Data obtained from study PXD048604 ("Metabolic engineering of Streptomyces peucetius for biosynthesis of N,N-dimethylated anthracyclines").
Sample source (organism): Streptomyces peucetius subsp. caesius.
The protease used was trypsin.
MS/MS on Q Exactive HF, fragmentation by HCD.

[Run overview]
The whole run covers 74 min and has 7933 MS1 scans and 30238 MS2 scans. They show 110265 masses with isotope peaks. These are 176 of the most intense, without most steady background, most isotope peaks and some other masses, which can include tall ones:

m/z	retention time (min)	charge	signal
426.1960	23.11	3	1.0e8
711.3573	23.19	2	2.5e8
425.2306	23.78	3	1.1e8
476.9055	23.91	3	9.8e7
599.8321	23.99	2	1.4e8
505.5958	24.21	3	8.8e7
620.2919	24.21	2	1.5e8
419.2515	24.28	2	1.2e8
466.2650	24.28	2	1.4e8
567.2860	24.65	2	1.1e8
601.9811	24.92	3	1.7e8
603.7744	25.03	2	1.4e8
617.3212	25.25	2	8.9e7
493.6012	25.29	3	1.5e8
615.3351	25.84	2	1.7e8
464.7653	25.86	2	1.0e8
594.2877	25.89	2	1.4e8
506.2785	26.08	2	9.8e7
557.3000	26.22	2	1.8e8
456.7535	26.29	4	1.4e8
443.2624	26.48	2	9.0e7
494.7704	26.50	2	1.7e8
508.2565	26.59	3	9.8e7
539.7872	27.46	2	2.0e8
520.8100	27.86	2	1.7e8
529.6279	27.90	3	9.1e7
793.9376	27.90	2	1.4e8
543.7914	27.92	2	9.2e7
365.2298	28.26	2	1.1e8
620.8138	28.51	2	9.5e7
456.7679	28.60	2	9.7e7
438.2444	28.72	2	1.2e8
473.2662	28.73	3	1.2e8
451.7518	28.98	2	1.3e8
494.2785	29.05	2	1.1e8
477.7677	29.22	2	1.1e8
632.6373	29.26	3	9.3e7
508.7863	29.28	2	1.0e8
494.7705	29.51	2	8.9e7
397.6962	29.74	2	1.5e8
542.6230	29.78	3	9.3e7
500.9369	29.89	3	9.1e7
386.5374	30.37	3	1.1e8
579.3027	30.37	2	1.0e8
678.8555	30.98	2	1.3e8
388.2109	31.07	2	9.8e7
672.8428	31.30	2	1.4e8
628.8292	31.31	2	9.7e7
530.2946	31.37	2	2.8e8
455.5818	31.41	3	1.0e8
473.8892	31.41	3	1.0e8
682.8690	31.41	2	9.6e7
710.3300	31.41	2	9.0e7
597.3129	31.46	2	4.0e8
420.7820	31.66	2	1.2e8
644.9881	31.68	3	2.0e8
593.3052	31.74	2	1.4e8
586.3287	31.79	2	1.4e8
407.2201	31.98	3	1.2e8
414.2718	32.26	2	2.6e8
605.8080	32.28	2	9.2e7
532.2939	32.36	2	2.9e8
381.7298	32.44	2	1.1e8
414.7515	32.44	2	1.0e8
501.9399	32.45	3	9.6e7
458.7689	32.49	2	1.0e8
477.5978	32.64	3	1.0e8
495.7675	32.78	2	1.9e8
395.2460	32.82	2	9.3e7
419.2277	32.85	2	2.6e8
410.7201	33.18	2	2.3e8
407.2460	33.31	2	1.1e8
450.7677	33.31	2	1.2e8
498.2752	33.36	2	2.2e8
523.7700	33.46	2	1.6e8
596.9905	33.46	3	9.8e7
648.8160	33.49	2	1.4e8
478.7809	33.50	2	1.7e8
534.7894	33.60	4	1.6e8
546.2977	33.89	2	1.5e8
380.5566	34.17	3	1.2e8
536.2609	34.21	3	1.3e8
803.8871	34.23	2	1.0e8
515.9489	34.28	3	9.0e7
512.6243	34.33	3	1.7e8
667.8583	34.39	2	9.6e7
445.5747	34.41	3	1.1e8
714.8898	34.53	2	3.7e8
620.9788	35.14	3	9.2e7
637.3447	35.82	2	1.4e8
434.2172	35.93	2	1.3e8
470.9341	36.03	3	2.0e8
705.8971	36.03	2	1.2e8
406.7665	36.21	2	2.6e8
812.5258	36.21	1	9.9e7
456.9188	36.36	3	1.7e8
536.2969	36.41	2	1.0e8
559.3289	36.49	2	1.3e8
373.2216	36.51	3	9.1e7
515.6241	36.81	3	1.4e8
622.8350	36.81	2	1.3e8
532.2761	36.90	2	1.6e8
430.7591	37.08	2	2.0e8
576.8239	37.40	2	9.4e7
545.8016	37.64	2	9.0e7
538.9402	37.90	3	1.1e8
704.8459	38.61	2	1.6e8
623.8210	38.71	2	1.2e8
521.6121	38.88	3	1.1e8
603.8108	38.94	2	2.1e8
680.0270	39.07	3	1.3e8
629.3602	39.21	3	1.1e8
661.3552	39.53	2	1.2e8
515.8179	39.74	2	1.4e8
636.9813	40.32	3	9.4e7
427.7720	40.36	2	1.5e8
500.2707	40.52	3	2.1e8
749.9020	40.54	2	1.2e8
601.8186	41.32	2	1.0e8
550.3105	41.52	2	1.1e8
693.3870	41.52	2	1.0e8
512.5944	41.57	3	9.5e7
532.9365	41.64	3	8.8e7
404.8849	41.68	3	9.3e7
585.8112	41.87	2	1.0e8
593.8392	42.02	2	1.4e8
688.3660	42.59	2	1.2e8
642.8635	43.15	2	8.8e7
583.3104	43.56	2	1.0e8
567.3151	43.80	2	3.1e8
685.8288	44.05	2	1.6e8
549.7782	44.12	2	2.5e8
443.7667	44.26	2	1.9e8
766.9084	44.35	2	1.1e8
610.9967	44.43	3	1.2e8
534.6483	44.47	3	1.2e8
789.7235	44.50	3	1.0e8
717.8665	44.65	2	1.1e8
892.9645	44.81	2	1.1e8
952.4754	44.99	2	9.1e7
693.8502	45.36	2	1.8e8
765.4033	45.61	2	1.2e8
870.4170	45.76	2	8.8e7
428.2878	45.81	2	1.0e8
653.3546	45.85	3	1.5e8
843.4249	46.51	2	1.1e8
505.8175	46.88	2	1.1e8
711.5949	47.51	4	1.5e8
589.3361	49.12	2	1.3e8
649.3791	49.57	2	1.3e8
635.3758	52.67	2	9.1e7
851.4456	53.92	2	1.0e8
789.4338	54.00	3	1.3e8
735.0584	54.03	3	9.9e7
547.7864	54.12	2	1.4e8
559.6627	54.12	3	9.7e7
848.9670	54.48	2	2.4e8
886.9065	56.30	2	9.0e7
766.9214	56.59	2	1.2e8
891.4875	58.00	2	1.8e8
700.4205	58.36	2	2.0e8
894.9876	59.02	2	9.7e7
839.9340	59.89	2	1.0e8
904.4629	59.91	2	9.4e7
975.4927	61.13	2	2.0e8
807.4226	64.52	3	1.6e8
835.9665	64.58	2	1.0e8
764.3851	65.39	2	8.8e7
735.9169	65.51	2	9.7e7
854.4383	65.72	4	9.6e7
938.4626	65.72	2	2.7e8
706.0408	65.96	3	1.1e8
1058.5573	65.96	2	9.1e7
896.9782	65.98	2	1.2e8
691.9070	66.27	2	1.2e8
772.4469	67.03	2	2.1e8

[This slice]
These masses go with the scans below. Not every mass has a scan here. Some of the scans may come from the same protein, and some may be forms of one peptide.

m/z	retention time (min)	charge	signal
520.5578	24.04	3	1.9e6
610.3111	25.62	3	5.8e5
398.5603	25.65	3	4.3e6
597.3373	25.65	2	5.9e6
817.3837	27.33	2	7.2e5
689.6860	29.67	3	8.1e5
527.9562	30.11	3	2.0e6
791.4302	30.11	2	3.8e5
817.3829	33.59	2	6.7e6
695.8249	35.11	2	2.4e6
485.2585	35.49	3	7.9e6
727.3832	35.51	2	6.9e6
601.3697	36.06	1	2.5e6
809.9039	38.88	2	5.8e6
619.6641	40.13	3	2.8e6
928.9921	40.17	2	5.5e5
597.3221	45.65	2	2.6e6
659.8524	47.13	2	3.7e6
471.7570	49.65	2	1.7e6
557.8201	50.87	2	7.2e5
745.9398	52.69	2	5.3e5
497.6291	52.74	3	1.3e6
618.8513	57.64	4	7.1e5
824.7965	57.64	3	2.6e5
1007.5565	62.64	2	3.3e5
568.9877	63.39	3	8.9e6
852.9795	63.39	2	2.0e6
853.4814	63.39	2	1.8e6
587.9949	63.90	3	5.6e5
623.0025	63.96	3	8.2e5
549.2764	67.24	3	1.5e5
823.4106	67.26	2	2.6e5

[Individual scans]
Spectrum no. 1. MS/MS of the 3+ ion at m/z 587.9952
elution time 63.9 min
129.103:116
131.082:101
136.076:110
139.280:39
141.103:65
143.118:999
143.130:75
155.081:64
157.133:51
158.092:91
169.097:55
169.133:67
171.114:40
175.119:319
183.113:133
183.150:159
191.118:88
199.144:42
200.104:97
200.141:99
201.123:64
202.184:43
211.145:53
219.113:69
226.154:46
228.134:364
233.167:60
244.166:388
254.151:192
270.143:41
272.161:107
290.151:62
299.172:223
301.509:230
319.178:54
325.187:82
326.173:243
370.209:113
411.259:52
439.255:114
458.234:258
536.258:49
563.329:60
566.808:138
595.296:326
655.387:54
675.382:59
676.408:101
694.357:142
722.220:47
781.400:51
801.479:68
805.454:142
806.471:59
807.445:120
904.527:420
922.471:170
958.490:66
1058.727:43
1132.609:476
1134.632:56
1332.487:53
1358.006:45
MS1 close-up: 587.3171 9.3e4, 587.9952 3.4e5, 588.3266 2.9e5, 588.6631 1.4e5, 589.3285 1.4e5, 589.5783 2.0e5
Ion assignments: y1 +R = 175.119; y2 +D = 290.151; y4 +PA = 458.234; y5 +H = 595.296; y6 +V = 694.357; y7 +L = 807.445; y8 +D = 922.471; y10 +PL = 1132.609; y10++ = 566.808; b1 +(cam)-L = 171.114; b2 +G = 228.134; b3 +A = 299.172; b4 +A = 370.209; y1-NH3 = 158.092; a1 = 143.118; a2 = 200.141; PA-CO internal = 141.103; PA internal = 169.097; LP-CO internal = 183.150; AF-CO internal = 191.118; GAA internal = 200.104; LP internal = 211.145; AF internal = 219.113; PLD internal = 326.173; LPLD internal = 439.255; PLDLVH internal = 675.382
Proposed sequence: (cam)-LGAAFLPLDLVHPADR
ID confidence: 85%

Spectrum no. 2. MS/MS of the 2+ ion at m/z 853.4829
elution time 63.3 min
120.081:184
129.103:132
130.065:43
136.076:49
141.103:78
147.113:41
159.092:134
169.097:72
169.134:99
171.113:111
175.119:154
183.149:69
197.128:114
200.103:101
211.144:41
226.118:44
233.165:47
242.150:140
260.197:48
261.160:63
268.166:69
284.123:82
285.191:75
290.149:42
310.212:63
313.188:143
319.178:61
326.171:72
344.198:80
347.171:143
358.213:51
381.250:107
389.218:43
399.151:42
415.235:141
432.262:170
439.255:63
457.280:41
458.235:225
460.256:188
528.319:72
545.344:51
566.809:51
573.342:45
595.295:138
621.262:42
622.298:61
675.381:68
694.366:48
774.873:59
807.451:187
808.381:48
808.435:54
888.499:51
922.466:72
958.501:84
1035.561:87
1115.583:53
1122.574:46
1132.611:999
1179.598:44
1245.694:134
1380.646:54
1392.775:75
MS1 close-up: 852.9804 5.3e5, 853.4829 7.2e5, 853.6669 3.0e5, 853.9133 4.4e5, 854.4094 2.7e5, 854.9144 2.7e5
Ion assignments: y1 +R = 175.119; y2 +D = 290.149; y4 +PA = 458.235; y5 +H = 595.295; y6 +V = 694.366; y7 +L = 807.451; y8 +D = 922.466; y9 +L = 1035.561; y10 +P = 1132.611; y10++ = 566.809; y11 +L = 1245.694; y12 +F = 1392.775; b2 +LG = 171.113; b3 +A = 242.150; b4 +A = 313.188; b5 +F = 460.256; b6 +L = 573.342; y10-NH3 = 1115.583; a4 = 285.191; a5 = 432.262; a6 = 545.344; PA-CO internal = 141.103; PA internal = 169.097; LP-CO internal = 183.149; GAA internal = 200.103; LP internal = 211.144; FL-CO internal = 233.165; FL internal = 261.160; PAD internal = 284.123; PLD internal = 326.171; GAAF internal = 347.171; FLP internal = 358.213; LPLD internal = 439.255; PLDLVH internal = 675.381; F immonium = 120.081
Proposed sequence: LGAAFLPLDLVHPADR as its M+1 isotope
ID confidence: 99%

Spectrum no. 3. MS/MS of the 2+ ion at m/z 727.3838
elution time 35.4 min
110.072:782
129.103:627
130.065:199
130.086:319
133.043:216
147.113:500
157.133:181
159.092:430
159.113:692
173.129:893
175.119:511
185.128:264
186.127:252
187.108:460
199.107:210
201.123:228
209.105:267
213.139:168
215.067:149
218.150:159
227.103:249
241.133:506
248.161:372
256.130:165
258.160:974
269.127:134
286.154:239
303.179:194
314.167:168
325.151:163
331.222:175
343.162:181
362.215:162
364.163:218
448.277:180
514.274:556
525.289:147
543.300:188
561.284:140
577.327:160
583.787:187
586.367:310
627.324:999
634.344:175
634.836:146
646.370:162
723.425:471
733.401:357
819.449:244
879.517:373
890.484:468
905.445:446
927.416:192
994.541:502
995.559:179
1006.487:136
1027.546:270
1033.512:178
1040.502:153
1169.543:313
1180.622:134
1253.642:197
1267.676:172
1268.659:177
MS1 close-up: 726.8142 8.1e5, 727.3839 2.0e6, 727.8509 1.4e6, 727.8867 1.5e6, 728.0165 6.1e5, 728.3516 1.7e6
Ion assignments: y1 +K = 147.113; y2 +T = 248.161; y4 +SL = 448.277; y7 +EIE = 819.449; y8 +A = 890.484; y9 +H = 1027.546; y9++ = 514.274; y11 +PE = 1253.642; y11++ = 627.324; b2 +SL = 201.123; b9 = 1006.487; y1-H2O = 129.103; y1-NH3 = 130.086; a2 = 173.129; PEH internal = 364.163; H immonium = 110.072
Proposed sequence: SLPEHAEIESLTK
ID confidence: 99%

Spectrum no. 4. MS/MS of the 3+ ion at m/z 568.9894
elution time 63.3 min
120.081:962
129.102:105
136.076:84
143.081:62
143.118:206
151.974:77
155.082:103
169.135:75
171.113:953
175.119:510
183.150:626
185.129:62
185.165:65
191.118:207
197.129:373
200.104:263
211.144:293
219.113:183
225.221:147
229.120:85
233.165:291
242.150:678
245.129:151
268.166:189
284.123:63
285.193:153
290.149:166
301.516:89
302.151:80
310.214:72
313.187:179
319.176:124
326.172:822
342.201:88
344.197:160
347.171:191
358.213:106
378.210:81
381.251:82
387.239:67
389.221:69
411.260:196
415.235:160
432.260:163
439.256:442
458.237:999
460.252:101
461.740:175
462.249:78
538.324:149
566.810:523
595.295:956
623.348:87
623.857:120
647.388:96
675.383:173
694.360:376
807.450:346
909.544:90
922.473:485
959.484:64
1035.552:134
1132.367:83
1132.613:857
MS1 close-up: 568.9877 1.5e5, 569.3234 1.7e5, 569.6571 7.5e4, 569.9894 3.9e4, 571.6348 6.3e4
Compared with scan 1, the neutral mass is about 57.02 Da lighter. Shared peaks include scan 1's y2, y4, y5, y6, y7, y8, y10 and y10++. Shifted by that mass: that scan's b2 to 171.113, b3 to 242.150, b4 to 313.187.
Ion assignments: y1 +R = 175.119; y2 +D = 290.149; y4 +PA = 458.237; y5 +H = 595.295; y6 +V = 694.360; y7 +L = 807.450; y8 +D = 922.473; y8++ = 461.740; y9 +L = 1035.552; y10 +P = 1132.613; y10++ = 566.810; y11++ +L = 623.348; b2 +LG = 171.113; b3 +A = 242.150; b4 +A = 313.187; b5 +F = 460.252; a2 = 143.118; a4 = 285.193; a5 = 432.260; AA internal = 143.081; LP-CO internal = 183.150; AF-CO internal = 191.118; GAA internal = 200.104; LP internal = 211.144; AF internal = 219.113; LD internal = 229.120; PAD internal = 284.123; PLD internal = 326.172; LDL internal = 342.201; GAAF internal = 347.171; FLP internal = 358.213; LPLD internal = 439.256; PLDLV internal = 538.324; PLDLVH internal = 675.383; F immonium = 120.081
Proposed sequence: LGAAFLPLDLVHPADR
ID confidence: 99%

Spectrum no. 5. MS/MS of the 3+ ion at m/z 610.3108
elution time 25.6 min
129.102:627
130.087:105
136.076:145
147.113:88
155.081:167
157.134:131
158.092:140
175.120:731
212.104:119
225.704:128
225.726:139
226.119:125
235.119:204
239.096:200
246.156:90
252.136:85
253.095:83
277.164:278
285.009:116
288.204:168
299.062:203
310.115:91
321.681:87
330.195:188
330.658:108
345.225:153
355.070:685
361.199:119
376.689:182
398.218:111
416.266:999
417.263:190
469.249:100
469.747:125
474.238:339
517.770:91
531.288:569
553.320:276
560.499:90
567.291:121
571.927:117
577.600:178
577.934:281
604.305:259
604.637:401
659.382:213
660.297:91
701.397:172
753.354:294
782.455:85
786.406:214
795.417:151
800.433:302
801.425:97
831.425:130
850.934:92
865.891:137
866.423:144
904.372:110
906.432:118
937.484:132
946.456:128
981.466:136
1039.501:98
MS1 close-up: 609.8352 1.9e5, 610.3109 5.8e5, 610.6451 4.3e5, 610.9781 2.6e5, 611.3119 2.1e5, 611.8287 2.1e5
Ion assignments: y1 +R = 175.120; y2 +A = 246.156; y3 +V = 345.225; y4 +A = 416.266; y5 +D = 531.288; y6 +K = 659.382; y6++ = 330.195; y8 +GD = 831.425; y9 +D = 946.456; y15++ = 786.406; y16++ +E = 850.934; y1-NH3 = 158.092; y6-NH3++ = 321.681; b7-NH3 = 753.354; b7-H2O++ = 376.689; b8-NH3 = 866.423; b9-NH3 = 981.466; precursor-H2O+++ = 604.305; precursor-NH3+++ = 604.637
Proposed sequence: QEAARVDLDGDKDAVAR
ID confidence: 99%

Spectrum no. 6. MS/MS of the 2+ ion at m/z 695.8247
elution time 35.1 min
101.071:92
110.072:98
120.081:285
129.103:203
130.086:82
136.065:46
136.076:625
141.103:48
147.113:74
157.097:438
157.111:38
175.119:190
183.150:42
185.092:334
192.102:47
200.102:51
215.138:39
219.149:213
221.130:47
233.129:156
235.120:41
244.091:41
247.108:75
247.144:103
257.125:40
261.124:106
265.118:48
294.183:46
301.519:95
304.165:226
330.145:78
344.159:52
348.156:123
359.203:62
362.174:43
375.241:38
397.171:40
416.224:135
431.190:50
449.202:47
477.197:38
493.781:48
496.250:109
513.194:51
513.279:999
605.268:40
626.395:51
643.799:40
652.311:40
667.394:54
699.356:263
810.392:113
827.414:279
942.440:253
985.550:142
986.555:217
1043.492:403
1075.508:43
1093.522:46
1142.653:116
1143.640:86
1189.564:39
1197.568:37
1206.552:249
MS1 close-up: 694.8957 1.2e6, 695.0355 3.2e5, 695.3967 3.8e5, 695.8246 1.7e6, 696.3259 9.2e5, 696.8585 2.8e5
Ion assignments: y1 +R = 175.119; y3 +PS = 359.203; y4 +G = 416.224; y5 +P = 513.279; y6 +W = 699.356; y7 +Q = 827.414; y8 +D = 942.440; y9 +T = 1043.492; y10 +Y = 1206.552; y11++ +P = 652.311; b2 +SP = 185.092; b3 +Y = 348.156; b4 +T = 449.202; y5-NH3 = 496.250; y7-NH3 = 810.392; y11-NH3++ = 643.799; b3-H2O = 330.145; b4-H2O = 431.190; a2 = 157.097; PY-CO internal = 233.129; DQ internal = 244.091; YT-H2O internal = 247.108; PY internal = 261.124; YT internal = 265.118; PYTD internal = 477.197; Q immonium = 101.071; Y immonium = 136.076
Proposed sequence: SPYTDQWPGPSR
ID confidence: 99%

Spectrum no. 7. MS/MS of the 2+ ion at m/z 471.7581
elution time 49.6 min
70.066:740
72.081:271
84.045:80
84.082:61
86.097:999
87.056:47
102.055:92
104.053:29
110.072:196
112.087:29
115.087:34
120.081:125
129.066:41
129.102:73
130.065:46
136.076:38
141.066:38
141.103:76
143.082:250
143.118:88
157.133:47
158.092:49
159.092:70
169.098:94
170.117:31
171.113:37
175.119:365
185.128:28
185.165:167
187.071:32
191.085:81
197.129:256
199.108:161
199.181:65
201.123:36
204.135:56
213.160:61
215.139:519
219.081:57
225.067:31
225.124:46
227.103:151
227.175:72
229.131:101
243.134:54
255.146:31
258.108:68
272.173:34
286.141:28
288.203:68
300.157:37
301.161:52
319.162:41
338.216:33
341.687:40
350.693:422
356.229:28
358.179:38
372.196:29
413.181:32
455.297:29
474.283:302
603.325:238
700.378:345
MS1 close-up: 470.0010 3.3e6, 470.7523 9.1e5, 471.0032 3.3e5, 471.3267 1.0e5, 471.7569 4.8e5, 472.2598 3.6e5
Ion assignments: y1 +R = 175.119; y2 +L = 288.203; y3 +W = 474.283; y4 +E = 603.325; y5 +P = 700.378; y5++ = 350.693; b2 +EL = 243.134; y1-NH3 = 158.092; y5-H2O++ = 341.687; b2-H2O = 225.124; a1 = 102.055; a2 = 215.139; PE-CO internal = 199.108; PE internal = 227.103; PEW internal = 413.181; P immonium = 70.066; E-H2O immonium = 84.045; L/I immonium = 86.097; R-NH3 immonium = 112.087; W immonium = 159.092
Proposed sequence: ELPEWLR
ID confidence: 99%

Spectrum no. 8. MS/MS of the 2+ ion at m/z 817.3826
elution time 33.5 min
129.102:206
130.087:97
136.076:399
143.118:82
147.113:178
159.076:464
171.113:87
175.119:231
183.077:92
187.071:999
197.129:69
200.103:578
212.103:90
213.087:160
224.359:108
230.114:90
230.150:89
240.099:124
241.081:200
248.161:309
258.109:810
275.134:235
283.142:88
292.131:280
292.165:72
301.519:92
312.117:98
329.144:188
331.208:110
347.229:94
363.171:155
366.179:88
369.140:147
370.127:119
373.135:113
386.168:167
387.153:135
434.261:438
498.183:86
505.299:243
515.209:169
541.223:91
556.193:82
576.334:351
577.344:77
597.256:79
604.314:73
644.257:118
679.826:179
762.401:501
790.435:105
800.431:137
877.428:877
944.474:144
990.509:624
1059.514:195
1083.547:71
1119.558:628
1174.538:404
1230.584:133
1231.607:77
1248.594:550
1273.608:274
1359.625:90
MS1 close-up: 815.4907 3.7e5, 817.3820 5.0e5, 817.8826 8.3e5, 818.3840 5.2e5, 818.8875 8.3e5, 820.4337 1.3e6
Ion assignments: y1 +K = 147.113; y2 +T = 248.161; y3 +V = 347.229; y4 +S = 434.261; y5 +A = 505.299; y6 +A = 576.334; y8 +GE = 762.401; y9 +D = 877.428; y10 +I = 990.509; y11 +E = 1119.558; y12 +E = 1248.594; b2 +DA = 187.071; b3 +A = 258.109; b4 +Q = 386.168; b5 +E = 515.209; b6 +E = 644.257; y1-H2O = 129.102; y1-NH3 = 130.087; y2-H2O = 230.150; y12-H2O = 1230.584; y13-NH3 = 1359.625; y13-H2O++ = 679.826; b3-H2O = 240.099; b4-NH3 = 369.140; b5-NH3 = 498.183; a2 = 159.076; a3 = 230.114; AQ internal = 200.103; AQE internal = 329.144; DGEA internal = 373.135; QEE internal = 387.153
Proposed sequence: DAAQEEIDGEAASVTK
ID confidence: 99%

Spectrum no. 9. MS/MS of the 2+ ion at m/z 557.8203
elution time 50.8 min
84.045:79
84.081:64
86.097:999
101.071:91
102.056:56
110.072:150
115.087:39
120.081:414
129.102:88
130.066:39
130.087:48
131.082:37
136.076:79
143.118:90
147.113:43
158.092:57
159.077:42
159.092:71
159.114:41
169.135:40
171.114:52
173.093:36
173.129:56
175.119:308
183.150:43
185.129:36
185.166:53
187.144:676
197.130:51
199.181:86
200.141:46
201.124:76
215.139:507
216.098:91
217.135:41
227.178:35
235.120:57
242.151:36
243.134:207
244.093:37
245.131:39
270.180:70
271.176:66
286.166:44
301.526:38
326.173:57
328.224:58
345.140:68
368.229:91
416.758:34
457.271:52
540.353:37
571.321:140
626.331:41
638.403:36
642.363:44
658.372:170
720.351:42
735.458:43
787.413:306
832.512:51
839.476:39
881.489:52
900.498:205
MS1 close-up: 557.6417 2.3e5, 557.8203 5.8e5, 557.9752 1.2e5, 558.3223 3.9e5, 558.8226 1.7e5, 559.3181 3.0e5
Ion assignments: y1 +R = 175.119; y6 = 658.372; y7 +E = 787.413; y8 +I = 900.498; b2 +TL = 215.139; b3 +I = 328.224; b4 +E = 457.271; y1-NH3 = 158.092; b2-H2O = 197.130; a2 = 187.144; LI-CO internal = 199.181; LI internal = 227.178; IE internal = 243.134; EVP internal = 326.173; E-H2O immonium = 84.045; L/I immonium = 86.097; E immonium = 102.056
Proposed sequence: TLIEVPMVGR
ID confidence: 90%

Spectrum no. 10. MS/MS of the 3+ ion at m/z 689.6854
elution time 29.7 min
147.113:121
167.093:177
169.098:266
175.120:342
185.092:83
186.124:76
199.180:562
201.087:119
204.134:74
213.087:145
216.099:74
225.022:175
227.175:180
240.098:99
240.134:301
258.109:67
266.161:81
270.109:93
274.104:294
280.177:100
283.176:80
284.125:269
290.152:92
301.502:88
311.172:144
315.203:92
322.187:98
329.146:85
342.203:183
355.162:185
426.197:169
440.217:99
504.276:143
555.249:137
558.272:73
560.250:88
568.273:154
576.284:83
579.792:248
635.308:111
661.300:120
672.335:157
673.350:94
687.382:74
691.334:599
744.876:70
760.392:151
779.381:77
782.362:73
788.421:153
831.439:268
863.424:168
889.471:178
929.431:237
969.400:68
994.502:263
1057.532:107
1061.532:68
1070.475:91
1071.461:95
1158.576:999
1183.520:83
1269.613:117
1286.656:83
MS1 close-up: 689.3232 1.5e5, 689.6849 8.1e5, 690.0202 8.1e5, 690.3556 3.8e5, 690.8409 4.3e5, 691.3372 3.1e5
Ion assignments: y1 +K = 147.113; y3 +PA = 315.203; y6 +SER = 687.382; y7 +T = 788.421; y8 +T = 889.471; y10 +GD = 1061.532; y11 +P = 1158.576; y11++ = 579.792; y15++ = 779.381; y17++ +PA = 863.424; b2 +IL = 227.175; b3 +D = 342.203; y12-NH3 = 1269.613; y12-NH3++ = 635.308; a2 = 199.180; PAA internal = 240.134; PGD internal = 270.109; GDT internal = 274.104; DPA internal = 284.125; PAAA internal = 311.172; AEQ internal = 329.146; EQP internal = 355.162; AEQP internal = 426.197; PAAAE internal = 440.217; PAAAEQ internal = 568.273
Proposed sequence: ILDPAAAEQPGDTTSERPAK
ID confidence: 99%

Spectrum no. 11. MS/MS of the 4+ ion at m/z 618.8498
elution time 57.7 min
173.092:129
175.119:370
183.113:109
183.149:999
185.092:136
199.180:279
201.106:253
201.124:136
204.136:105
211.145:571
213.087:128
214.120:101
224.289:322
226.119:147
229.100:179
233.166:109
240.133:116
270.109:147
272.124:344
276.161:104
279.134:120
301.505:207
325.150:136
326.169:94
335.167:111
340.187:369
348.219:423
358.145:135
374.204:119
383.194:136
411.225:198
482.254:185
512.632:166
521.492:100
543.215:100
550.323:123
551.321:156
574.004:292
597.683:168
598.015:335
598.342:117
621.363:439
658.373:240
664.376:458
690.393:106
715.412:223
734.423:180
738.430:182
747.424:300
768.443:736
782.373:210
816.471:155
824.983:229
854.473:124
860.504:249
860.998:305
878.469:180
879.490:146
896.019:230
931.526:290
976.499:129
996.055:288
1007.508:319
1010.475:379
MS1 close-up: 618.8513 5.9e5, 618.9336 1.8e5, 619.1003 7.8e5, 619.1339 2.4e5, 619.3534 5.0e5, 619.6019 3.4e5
Ion assignments: y1 +R = 175.119; y6++ = 348.219; y11++ = 598.342; y15++ = 768.443; y15+++ = 512.632; y16++ +L = 824.983; y16+++ = 550.323; y17++ +A = 860.504; y17+++ = 574.004; y18++ +A = 896.019; y18+++ = 597.683; y19+++ +A = 621.363; y20++ +E = 996.055; y20+++ = 664.376; y22+++ +PI = 734.423; b3 +VGD = 272.124; y16-NH3++ = 816.471; b11-H2O = 976.499; AAA internal = 214.120; GDP internal = 270.109; DPI internal = 326.169; PIE internal = 340.187; GDPI internal = 383.194; PIEA internal = 411.225; y18+++ M+1 = 598.015; y17++ M+1 = 860.998
Proposed sequence: VGDPIEAAALGAVLGTGREPGRPLR
ID confidence: 90%

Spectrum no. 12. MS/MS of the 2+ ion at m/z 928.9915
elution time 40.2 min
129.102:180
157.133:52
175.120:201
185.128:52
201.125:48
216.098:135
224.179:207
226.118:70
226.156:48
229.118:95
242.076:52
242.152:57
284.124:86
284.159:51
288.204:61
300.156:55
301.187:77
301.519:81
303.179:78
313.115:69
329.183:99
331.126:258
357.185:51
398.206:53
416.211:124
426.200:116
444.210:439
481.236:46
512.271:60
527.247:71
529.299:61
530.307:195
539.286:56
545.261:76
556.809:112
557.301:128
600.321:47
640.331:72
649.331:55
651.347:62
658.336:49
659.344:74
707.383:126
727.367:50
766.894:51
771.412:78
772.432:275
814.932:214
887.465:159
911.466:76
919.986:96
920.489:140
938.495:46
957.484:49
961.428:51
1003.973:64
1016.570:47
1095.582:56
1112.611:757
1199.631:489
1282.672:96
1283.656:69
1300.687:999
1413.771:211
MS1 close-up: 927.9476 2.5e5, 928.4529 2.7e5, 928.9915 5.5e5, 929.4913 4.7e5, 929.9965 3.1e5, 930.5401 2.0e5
Ion assignments: y1 +R = 175.120; y2 +Q = 303.179; y4 +NL = 530.307; y5 +E = 659.344; y6 +L = 772.432; y7 +D = 887.465; y9 +PK = 1112.611; y9++ = 556.809; y10 +S = 1199.631; y10++ = 600.321; y11 +T = 1300.687; y12 +I = 1413.771; y12++ = 707.383; y14++ +GA = 771.412; y15++ +S = 814.932; b2 +LD = 229.118; b5 +SGA = 444.210; b6 +I = 557.301; b7 +T = 658.336; y9-NH3 = 1095.582; y11-H2O = 1282.672; y11-NH3 = 1283.656; b5-H2O = 426.200; b6-H2O = 539.286; b7-H2O = 640.331; b8-H2O = 727.367; a2 = 201.125; a6 = 529.299; precursor-H2O++ = 919.986; precursor-NH3++ = 920.489; AI-CO internal = 157.133; AI internal = 185.128; SGA internal = 216.098; PK internal = 226.156; LQ internal = 242.152; SGAI internal = 329.183; DSGA internal = 331.126
Proposed sequence: LDSGAITSPKDLENLQR
ID confidence: 99%

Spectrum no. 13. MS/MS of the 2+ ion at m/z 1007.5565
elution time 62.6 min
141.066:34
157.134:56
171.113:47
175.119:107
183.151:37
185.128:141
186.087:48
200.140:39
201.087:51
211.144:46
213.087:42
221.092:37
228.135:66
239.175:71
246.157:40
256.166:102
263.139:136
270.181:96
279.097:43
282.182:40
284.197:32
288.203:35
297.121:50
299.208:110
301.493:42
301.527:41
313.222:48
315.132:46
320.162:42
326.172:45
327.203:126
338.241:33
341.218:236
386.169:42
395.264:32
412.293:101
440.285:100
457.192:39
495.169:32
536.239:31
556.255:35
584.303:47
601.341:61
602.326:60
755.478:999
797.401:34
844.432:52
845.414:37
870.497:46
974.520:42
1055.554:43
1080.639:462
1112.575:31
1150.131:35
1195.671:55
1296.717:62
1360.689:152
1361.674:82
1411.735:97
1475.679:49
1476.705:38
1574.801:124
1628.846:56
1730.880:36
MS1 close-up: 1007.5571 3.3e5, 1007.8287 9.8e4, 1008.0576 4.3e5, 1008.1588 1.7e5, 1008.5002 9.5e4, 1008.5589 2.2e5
Ion assignments: y1 +R = 175.119; y2 +L = 288.203; y7 = 755.478; y8 +D = 870.497; y10 +PI = 1080.639; y11 +D = 1195.671; y12 +T = 1296.717; y13 +D = 1411.735; y14 +Y = 1574.801; y16 +GV = 1730.880; b2 +IA = 185.128; b3 +V = 284.197; b4 +G = 341.218; b5 +V = 440.285; a2 = 157.134; a4 = 313.222; a5 = 412.293; AV internal = 171.113; PI-CO internal = 183.151; PI internal = 211.144; DP internal = 213.087; AVG internal = 228.135; VGV internal = 256.166; VY internal = 263.139; YD internal = 279.097; GVY internal = 320.162; DPI internal = 326.172; AVGV internal = 327.203; YDTD internal = 495.169
Proposed sequence: IAVGVYDTDPIDPGTLVLR
ID confidence: 90%

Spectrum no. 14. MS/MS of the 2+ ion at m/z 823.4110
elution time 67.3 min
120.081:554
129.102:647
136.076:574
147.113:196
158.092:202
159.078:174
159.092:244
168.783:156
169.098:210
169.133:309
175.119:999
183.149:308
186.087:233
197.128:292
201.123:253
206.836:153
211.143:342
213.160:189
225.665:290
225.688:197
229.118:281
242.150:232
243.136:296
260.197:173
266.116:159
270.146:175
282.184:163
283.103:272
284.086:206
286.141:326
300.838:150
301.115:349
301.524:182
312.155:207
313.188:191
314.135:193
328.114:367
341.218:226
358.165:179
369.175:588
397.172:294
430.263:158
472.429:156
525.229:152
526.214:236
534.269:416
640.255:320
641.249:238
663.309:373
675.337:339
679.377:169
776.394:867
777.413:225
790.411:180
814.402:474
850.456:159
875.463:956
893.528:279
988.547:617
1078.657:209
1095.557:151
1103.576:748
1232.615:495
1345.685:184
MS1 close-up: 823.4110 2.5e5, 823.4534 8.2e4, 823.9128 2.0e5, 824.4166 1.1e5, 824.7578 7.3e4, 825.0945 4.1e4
Ion assignments: y1 +R = 175.119; y4 +VME = 534.269; y5 +E = 663.309; y6 +L = 776.394; y7 +V = 875.463; y8 +I = 988.547; y9 +D = 1103.576; y10 +E = 1232.615; y11 +L = 1345.685; b2 +QG = 186.087; b3 +D = 301.115; b3-H2O = 283.103; b3-NH3 = 284.086; b4-NH3 = 397.172; b5-H2O = 525.229; b5-NH3 = 526.214; b6-H2O = 640.255; a2 = 158.092; precursor-H2O++ = 814.402; DL-CO internal = 201.123; IV internal = 213.160; DL internal = 229.118; LE internal = 243.136; GDL internal = 286.141
Proposed sequence: QGDLEDIVLEVMER
ID confidence: 99%

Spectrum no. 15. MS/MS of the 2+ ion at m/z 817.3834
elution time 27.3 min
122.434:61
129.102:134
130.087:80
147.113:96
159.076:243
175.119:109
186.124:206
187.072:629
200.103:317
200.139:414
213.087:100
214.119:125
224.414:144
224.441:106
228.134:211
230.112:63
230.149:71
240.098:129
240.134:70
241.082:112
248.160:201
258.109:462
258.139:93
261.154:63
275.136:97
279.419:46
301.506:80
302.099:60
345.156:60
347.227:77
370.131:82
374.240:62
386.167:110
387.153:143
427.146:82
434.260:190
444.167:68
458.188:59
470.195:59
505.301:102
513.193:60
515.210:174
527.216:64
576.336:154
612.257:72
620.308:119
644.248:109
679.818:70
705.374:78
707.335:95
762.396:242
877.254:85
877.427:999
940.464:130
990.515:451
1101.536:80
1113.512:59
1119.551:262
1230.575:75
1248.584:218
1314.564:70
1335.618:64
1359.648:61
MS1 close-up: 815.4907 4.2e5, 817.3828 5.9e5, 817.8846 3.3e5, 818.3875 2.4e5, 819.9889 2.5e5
Same precursor as scan 8, but 6 min earlier. Recurring here: that scan's y4, y5, y6, y8, y9, y10, y11 and y12.
Ion assignments: y1 +K = 147.113; y2 +T = 248.160; y3 +V = 347.227; y4 +S = 434.260; y5 +A = 505.301; y6 +A = 576.336; y7 +E = 705.374; y8 +G = 762.396; y9 +D = 877.427; y10 +I = 990.515; y11 +E = 1119.551; y12 +E = 1248.584; b2 +DA = 187.072; b3 +A = 258.109; b4 +Q = 386.167; b5 +E = 515.210; b6 +E = 644.248; y1-H2O = 129.102; y1-NH3 = 130.087; y2-H2O = 230.149; y11-H2O = 1101.536; y12-H2O = 1230.575; y13-NH3 = 1359.648; y13-H2O++ = 679.818; b3-H2O = 240.098; a2 = 159.076; a3 = 230.112; AQ internal = 200.103; DGE internal = 302.099; QEE internal = 387.153; AQEE internal = 458.188
Proposed sequence: DAAQEEIDGEAASVTK
ID confidence: 99%

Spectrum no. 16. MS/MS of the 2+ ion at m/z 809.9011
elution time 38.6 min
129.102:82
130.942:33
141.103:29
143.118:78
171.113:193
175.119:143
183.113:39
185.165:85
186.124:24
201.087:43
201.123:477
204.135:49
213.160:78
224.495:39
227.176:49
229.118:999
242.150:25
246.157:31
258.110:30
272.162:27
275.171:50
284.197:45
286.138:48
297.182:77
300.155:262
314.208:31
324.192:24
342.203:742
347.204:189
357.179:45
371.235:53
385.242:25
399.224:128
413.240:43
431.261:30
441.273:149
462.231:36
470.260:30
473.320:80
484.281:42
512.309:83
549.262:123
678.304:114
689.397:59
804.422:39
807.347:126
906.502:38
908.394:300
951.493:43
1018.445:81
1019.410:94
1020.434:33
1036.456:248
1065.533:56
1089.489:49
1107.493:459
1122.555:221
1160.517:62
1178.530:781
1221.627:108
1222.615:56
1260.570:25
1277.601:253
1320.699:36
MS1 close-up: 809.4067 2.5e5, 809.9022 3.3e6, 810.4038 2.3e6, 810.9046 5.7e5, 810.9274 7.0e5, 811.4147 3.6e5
Ion assignments: y1 +R = 175.119; y2 +A = 246.157; y3 +T = 347.204; y4 +D = 462.231; y5 +S = 549.262; y6 +E = 678.304; y7 +E = 807.347; y8 +T = 908.394; y9 +Q = 1036.456; y10 +A = 1107.493; y11 +A = 1178.530; y12 +V = 1277.601; b2 +DL = 229.118; b3 +L = 342.203; b4 +V = 441.273; b5 +A = 512.309; y9-H2O = 1018.445; y10-H2O = 1089.489; y11-H2O = 1160.517; y12-NH3 = 1260.570; b3-H2O = 324.192; a2 = 201.123; a3 = 314.208; VA-CO internal = 143.118; VA internal = 171.113; LV-CO internal = 185.165; LV internal = 213.160; LL internal = 227.176; VAA internal = 242.150; LVA internal = 284.197
Proposed sequence: DLLVAAQTEESDTAR
ID confidence: 99%

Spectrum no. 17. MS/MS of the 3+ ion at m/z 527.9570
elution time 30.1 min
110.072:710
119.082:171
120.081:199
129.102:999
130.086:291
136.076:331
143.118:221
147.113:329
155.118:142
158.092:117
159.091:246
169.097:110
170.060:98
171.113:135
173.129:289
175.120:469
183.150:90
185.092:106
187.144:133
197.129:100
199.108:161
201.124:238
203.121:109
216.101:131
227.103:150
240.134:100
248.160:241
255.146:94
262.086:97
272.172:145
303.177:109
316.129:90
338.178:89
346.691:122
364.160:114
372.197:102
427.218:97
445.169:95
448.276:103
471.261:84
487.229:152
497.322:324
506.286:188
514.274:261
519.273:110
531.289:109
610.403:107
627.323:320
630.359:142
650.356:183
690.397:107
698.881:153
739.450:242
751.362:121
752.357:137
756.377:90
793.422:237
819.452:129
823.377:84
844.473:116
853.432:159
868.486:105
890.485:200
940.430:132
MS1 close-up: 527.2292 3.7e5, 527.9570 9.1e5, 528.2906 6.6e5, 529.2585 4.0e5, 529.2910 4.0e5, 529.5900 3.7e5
Against scan 3, this peptide measures about 128.10 Da heavier. Shared peaks include scan 3's y1, y2, y4, y7, y8, y9++ and y11++.
Ion assignments: y1 +K = 147.113; y2 +T = 248.160; y4 +SL = 448.276; y7 +EIE = 819.452; y8 +A = 890.485; y9++ +H = 514.274; y11++ +PE = 627.323; b6++ = 346.691; y1-H2O = 129.102; y1-NH3 = 130.086; b2-NH3 = 199.108; b6-NH3++ = 338.178; PEH internal = 364.160; SLPE internal = 427.218; H immonium = 110.072
Proposed sequence: KSLPEHAEIESLTK
ID confidence: 99%

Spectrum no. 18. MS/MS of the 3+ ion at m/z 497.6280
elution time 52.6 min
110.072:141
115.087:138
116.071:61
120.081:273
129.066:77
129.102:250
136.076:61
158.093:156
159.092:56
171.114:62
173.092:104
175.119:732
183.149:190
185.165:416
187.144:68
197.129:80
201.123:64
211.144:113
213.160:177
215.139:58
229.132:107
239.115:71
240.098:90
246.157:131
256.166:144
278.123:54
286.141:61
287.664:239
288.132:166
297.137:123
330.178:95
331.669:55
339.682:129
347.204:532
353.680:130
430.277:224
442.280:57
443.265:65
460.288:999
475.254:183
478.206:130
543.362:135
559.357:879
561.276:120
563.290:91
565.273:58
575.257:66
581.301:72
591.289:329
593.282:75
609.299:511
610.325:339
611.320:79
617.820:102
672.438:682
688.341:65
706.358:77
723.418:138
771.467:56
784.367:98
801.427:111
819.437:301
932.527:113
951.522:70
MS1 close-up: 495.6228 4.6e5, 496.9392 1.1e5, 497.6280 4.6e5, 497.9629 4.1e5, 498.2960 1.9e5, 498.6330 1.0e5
Ion assignments: y1 +R = 175.119; y2 +A = 246.157; y3 +T = 347.204; y4 +L = 460.288; y5 +V = 559.357; y6 +L = 672.438; b6 = 609.299; b7 +P = 706.358; b7++ = 353.680; b8 +I = 819.437; b9 +L = 932.527; y1-NH3 = 158.093; y2-NH3 = 229.132; y3-NH3 = 330.178; y4-H2O = 442.280; y4-NH3 = 443.265; b3-H2O = 240.098; b5-H2O = 478.206; b6-H2O = 591.289; b7-H2O = 688.341; b8-H2O = 801.427; a2 = 173.092; a6 = 581.301; IP-CO internal = 183.149; LV-CO internal = 185.165; TI-CO internal = 187.144; TI-H2O internal = 197.129; IP internal = 211.144; LV internal = 213.160; TI internal = 215.139; HT internal = 239.115; H immonium = 110.072
Proposed sequence: AEGHTIPILVLTAR
ID confidence: 98%

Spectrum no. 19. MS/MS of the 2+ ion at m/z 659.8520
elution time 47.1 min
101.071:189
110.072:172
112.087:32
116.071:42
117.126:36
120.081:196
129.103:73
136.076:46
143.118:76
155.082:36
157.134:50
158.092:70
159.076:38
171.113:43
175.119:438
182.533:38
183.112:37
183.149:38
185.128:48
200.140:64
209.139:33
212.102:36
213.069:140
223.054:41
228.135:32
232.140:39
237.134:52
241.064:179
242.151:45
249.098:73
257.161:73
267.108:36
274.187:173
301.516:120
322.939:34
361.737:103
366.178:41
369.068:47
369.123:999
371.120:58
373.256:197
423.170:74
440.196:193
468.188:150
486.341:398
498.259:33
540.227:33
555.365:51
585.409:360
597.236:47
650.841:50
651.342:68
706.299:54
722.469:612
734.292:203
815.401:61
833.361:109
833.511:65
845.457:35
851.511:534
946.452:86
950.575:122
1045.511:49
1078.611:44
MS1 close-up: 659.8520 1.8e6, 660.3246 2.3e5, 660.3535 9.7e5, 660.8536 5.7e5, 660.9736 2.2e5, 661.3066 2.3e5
Ion assignments: y1 +R = 175.119; y2 +V = 274.187; y3 +V = 373.256; y4 +L = 486.341; y5 +V = 585.409; y6 +H = 722.469; y6++ = 361.737; y7 +E = 851.511; y8 +V = 950.575; b2 +C(pyrocam)P = 241.064; b3 +Q = 369.123; b4 +V = 468.188; b5 +E = 597.236; b6 +H = 734.292; b7 +V = 833.361; b8 +L = 946.452; b9 +V = 1045.511; y1-NH3 = 158.092; y2-NH3 = 257.161; b2-H2O = 223.054; a2 = 213.069; a4 = 440.196; a6 = 706.299; precursor-H2O++ = 650.841; precursor-NH3++ = 651.342; QV-CO internal = 200.140; HV-CO internal = 209.139; QV internal = 228.135; HV internal = 237.134; EH-H2O internal = 249.098; EH internal = 267.108; VEH internal = 366.178; Q immonium = 101.071; H immonium = 110.072; R-NH3 immonium = 112.087
Proposed sequence: C(pyrocam)PQVEHVLVVR
ID confidence: 75%

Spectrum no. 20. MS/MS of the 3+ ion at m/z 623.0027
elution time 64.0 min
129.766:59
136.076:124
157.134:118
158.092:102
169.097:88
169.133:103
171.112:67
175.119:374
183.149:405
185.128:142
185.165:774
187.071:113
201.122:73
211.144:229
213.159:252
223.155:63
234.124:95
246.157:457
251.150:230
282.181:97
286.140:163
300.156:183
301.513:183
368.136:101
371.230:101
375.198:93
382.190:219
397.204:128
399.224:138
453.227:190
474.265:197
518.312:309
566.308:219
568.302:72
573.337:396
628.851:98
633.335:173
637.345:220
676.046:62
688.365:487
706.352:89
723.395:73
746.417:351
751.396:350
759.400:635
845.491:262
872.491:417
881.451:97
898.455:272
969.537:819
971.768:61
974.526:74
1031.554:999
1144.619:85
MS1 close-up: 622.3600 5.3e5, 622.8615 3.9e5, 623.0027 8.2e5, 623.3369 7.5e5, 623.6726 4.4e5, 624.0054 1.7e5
Ion assignments: y1 +R = 175.119; y2 +A = 246.157; y3 +E = 375.198; y4 +V = 474.265; y5 +V = 573.337; y6 +D = 688.365; y7 +A = 759.400; y8 +L = 872.491; y9 +P = 969.537; b2 +LH = 251.150; b3 +M = 382.190; b4 +A = 453.227; b5 +L = 566.308; b6 +A = 637.345; b7 +N = 751.396; b8 +F = 898.455; y1-NH3 = 158.092; a2 = 223.155; a7 = 723.395; AL-CO internal = 157.134; PL-CO internal = 183.149; AL internal = 185.128; AD internal = 187.071; PL internal = 211.144; PLA internal = 282.181; ADV internal = 286.140; LAD internal = 300.156
Proposed sequence: LHMALANFPLADVVEAR
ID confidence: 99%
Probably co-isolated: VLGEVLDVMLR (2+), giving b2 = 213.159; b4 = 399.224; y4 = 518.312; y5 = 633.335; y6 = 746.417; y7 = 845.491; y9 = 1031.554

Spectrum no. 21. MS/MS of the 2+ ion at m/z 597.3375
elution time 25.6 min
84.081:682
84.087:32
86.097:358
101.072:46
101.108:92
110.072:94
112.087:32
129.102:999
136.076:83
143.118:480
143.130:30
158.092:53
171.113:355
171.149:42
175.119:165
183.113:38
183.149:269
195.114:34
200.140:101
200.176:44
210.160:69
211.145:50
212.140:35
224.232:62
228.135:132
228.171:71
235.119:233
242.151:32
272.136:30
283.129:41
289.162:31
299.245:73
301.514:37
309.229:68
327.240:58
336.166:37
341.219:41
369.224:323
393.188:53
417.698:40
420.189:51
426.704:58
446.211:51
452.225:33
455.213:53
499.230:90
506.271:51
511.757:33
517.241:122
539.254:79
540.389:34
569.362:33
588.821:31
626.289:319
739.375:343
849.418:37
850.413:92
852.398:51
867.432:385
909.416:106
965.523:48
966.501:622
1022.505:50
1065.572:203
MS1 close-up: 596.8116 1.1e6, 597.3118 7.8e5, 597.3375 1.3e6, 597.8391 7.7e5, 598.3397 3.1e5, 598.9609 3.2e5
Ion assignments: y1 +R = 175.119; y3 +GG = 289.162; y4 +Y = 452.225; y5 +S = 539.254; y6 +S = 626.289; y7 +L = 739.375; y8 +Q = 867.432; y9 +V = 966.501; y10 +V = 1065.572; b2 +KV = 228.171; b3 +V = 327.240; y1-NH3 = 158.092; y3-NH3 = 272.136; y8-H2O = 849.418; y8-NH3 = 850.413; b2-H2O = 210.160; b2-NH3 = 211.145; b3-H2O = 309.229; a1 = 101.108; a2 = 200.176; a3 = 299.245; precursor-NH3++ = 588.821; VQL internal = 341.219; K-NH3 immonium = 84.081; L/I immonium = 86.097; Q immonium = 101.072; R-NH3 immonium = 112.087; Y immonium = 136.076
Proposed sequence: KVVQLSSYGGR
ID confidence: 99%

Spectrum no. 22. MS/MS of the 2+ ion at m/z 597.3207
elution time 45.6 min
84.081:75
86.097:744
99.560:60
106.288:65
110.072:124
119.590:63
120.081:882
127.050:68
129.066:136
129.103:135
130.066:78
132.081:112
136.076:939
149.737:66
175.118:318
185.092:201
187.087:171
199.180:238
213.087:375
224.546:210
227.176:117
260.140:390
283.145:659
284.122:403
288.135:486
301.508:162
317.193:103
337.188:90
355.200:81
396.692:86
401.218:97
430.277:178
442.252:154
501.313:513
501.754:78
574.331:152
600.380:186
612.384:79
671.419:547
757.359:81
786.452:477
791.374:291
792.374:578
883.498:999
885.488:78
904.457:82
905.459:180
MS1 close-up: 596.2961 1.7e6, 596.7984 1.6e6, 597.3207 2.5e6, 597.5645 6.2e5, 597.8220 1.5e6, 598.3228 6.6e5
Ion assignments: y1 +R = 175.118; y3 +AA = 317.193; y4 +L = 430.277; y5 +A = 501.313; y6 +V = 600.380; y7 +A = 671.419; y8 +D = 786.452; y9 +P = 883.498; y9++ = 442.252; a2 = 283.145; PD-CO internal = 185.092; PD internal = 213.087; PDA internal = 284.122; L/I immonium = 86.097; F immonium = 120.081; Y immonium = 136.076
Proposed sequence: FYPDAVALAAR
ID confidence: 99%

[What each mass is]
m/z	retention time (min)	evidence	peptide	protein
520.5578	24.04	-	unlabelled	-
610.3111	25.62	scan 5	QEAARVDLDGDKDAVAR	-
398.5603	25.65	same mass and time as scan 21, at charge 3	KVVQLSSYGGR	-
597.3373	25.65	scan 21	KVVQLSSYGGR	-
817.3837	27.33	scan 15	DAAQEEIDGEAASVTK	C4-type zinc ribbon domain-containing protein (A0ABY6IJV6)
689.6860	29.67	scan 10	ILDPAAAEQPGDTTSERPAK	-
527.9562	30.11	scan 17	KSLPEHAEIESLTK	C4-type zinc ribbon domain-containing protein (A0ABY6IJV6)
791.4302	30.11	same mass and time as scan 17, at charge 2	KSLPEHAEIESLTK	C4-type zinc ribbon domain-containing protein (A0ABY6IJV6)
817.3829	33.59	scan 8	DAAQEEIDGEAASVTK	C4-type zinc ribbon domain-containing protein (A0ABY6IJV6)
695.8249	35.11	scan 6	SPYTDQWPGPSR	-
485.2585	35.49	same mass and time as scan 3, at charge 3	SLPEHAEIESLTK	C4-type zinc ribbon domain-containing protein (A0ABY6IJV6)
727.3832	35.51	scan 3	SLPEHAEIESLTK	C4-type zinc ribbon domain-containing protein (A0ABY6IJV6)
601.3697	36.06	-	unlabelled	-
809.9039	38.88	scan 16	DLLVAAQTEESDTAR	C4-type zinc ribbon domain-containing protein (A0ABY6IJV6)
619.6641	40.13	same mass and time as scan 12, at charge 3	LDSGAITSPKDLENLQR	C4-type zinc ribbon domain-containing protein (A0ABY6IJV6)
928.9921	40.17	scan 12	LDSGAITSPKDLENLQR	C4-type zinc ribbon domain-containing protein (A0ABY6IJV6)
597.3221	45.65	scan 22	FYPDAVALAAR	pepN
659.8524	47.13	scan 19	C(pyrocam)PQVEHVLVVR (uncertain)	-
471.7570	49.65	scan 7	ELPEWLR	-
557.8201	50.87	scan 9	TLIEVPMVGR	-
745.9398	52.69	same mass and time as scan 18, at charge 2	AEGHTIPILVLTAR	-
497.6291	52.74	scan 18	AEGHTIPILVLTAR	-
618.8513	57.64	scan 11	VGDPIEAAALGAVLGTGREPGRPLR	-
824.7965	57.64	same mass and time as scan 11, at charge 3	VGDPIEAAALGAVLGTGREPGRPLR	-
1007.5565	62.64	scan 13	IAVGVYDTDPIDPGTLVLR	pepN
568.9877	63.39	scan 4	LGAAFLPLDLVHPADR	-
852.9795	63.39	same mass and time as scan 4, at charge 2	LGAAFLPLDLVHPADR	-
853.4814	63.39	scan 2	LGAAFLPLDLVHPADR as its M+1 isotope	-
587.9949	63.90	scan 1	(cam)-LGAAFLPLDLVHPADR	-
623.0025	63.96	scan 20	LHMALANFPLADVVEAR	-
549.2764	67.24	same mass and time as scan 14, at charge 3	QGDLEDIVLEVMER	C4-type zinc ribbon domain-containing protein (A0ABY6IJV6)
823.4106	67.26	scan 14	QGDLEDIVLEVMER	C4-type zinc ribbon domain-containing protein (A0ABY6IJV6)

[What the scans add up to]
- Scans 3, 8, 12, 14, 15, 16 and 17: 6 peptides of C4-type zinc ribbon domain-containing protein (OGH68_10120, A0ABY6IJV6). These scans cover residues 29-42, 49-63, 86-102, 111-124 and 154-169 of its 247 residues.
- Scans 13 and 22: 2 peptides of Aminopeptidase N (pepN, A0ABY6I3Z2). These scans cover residues 472-490 and 760-770 of its 830 residues.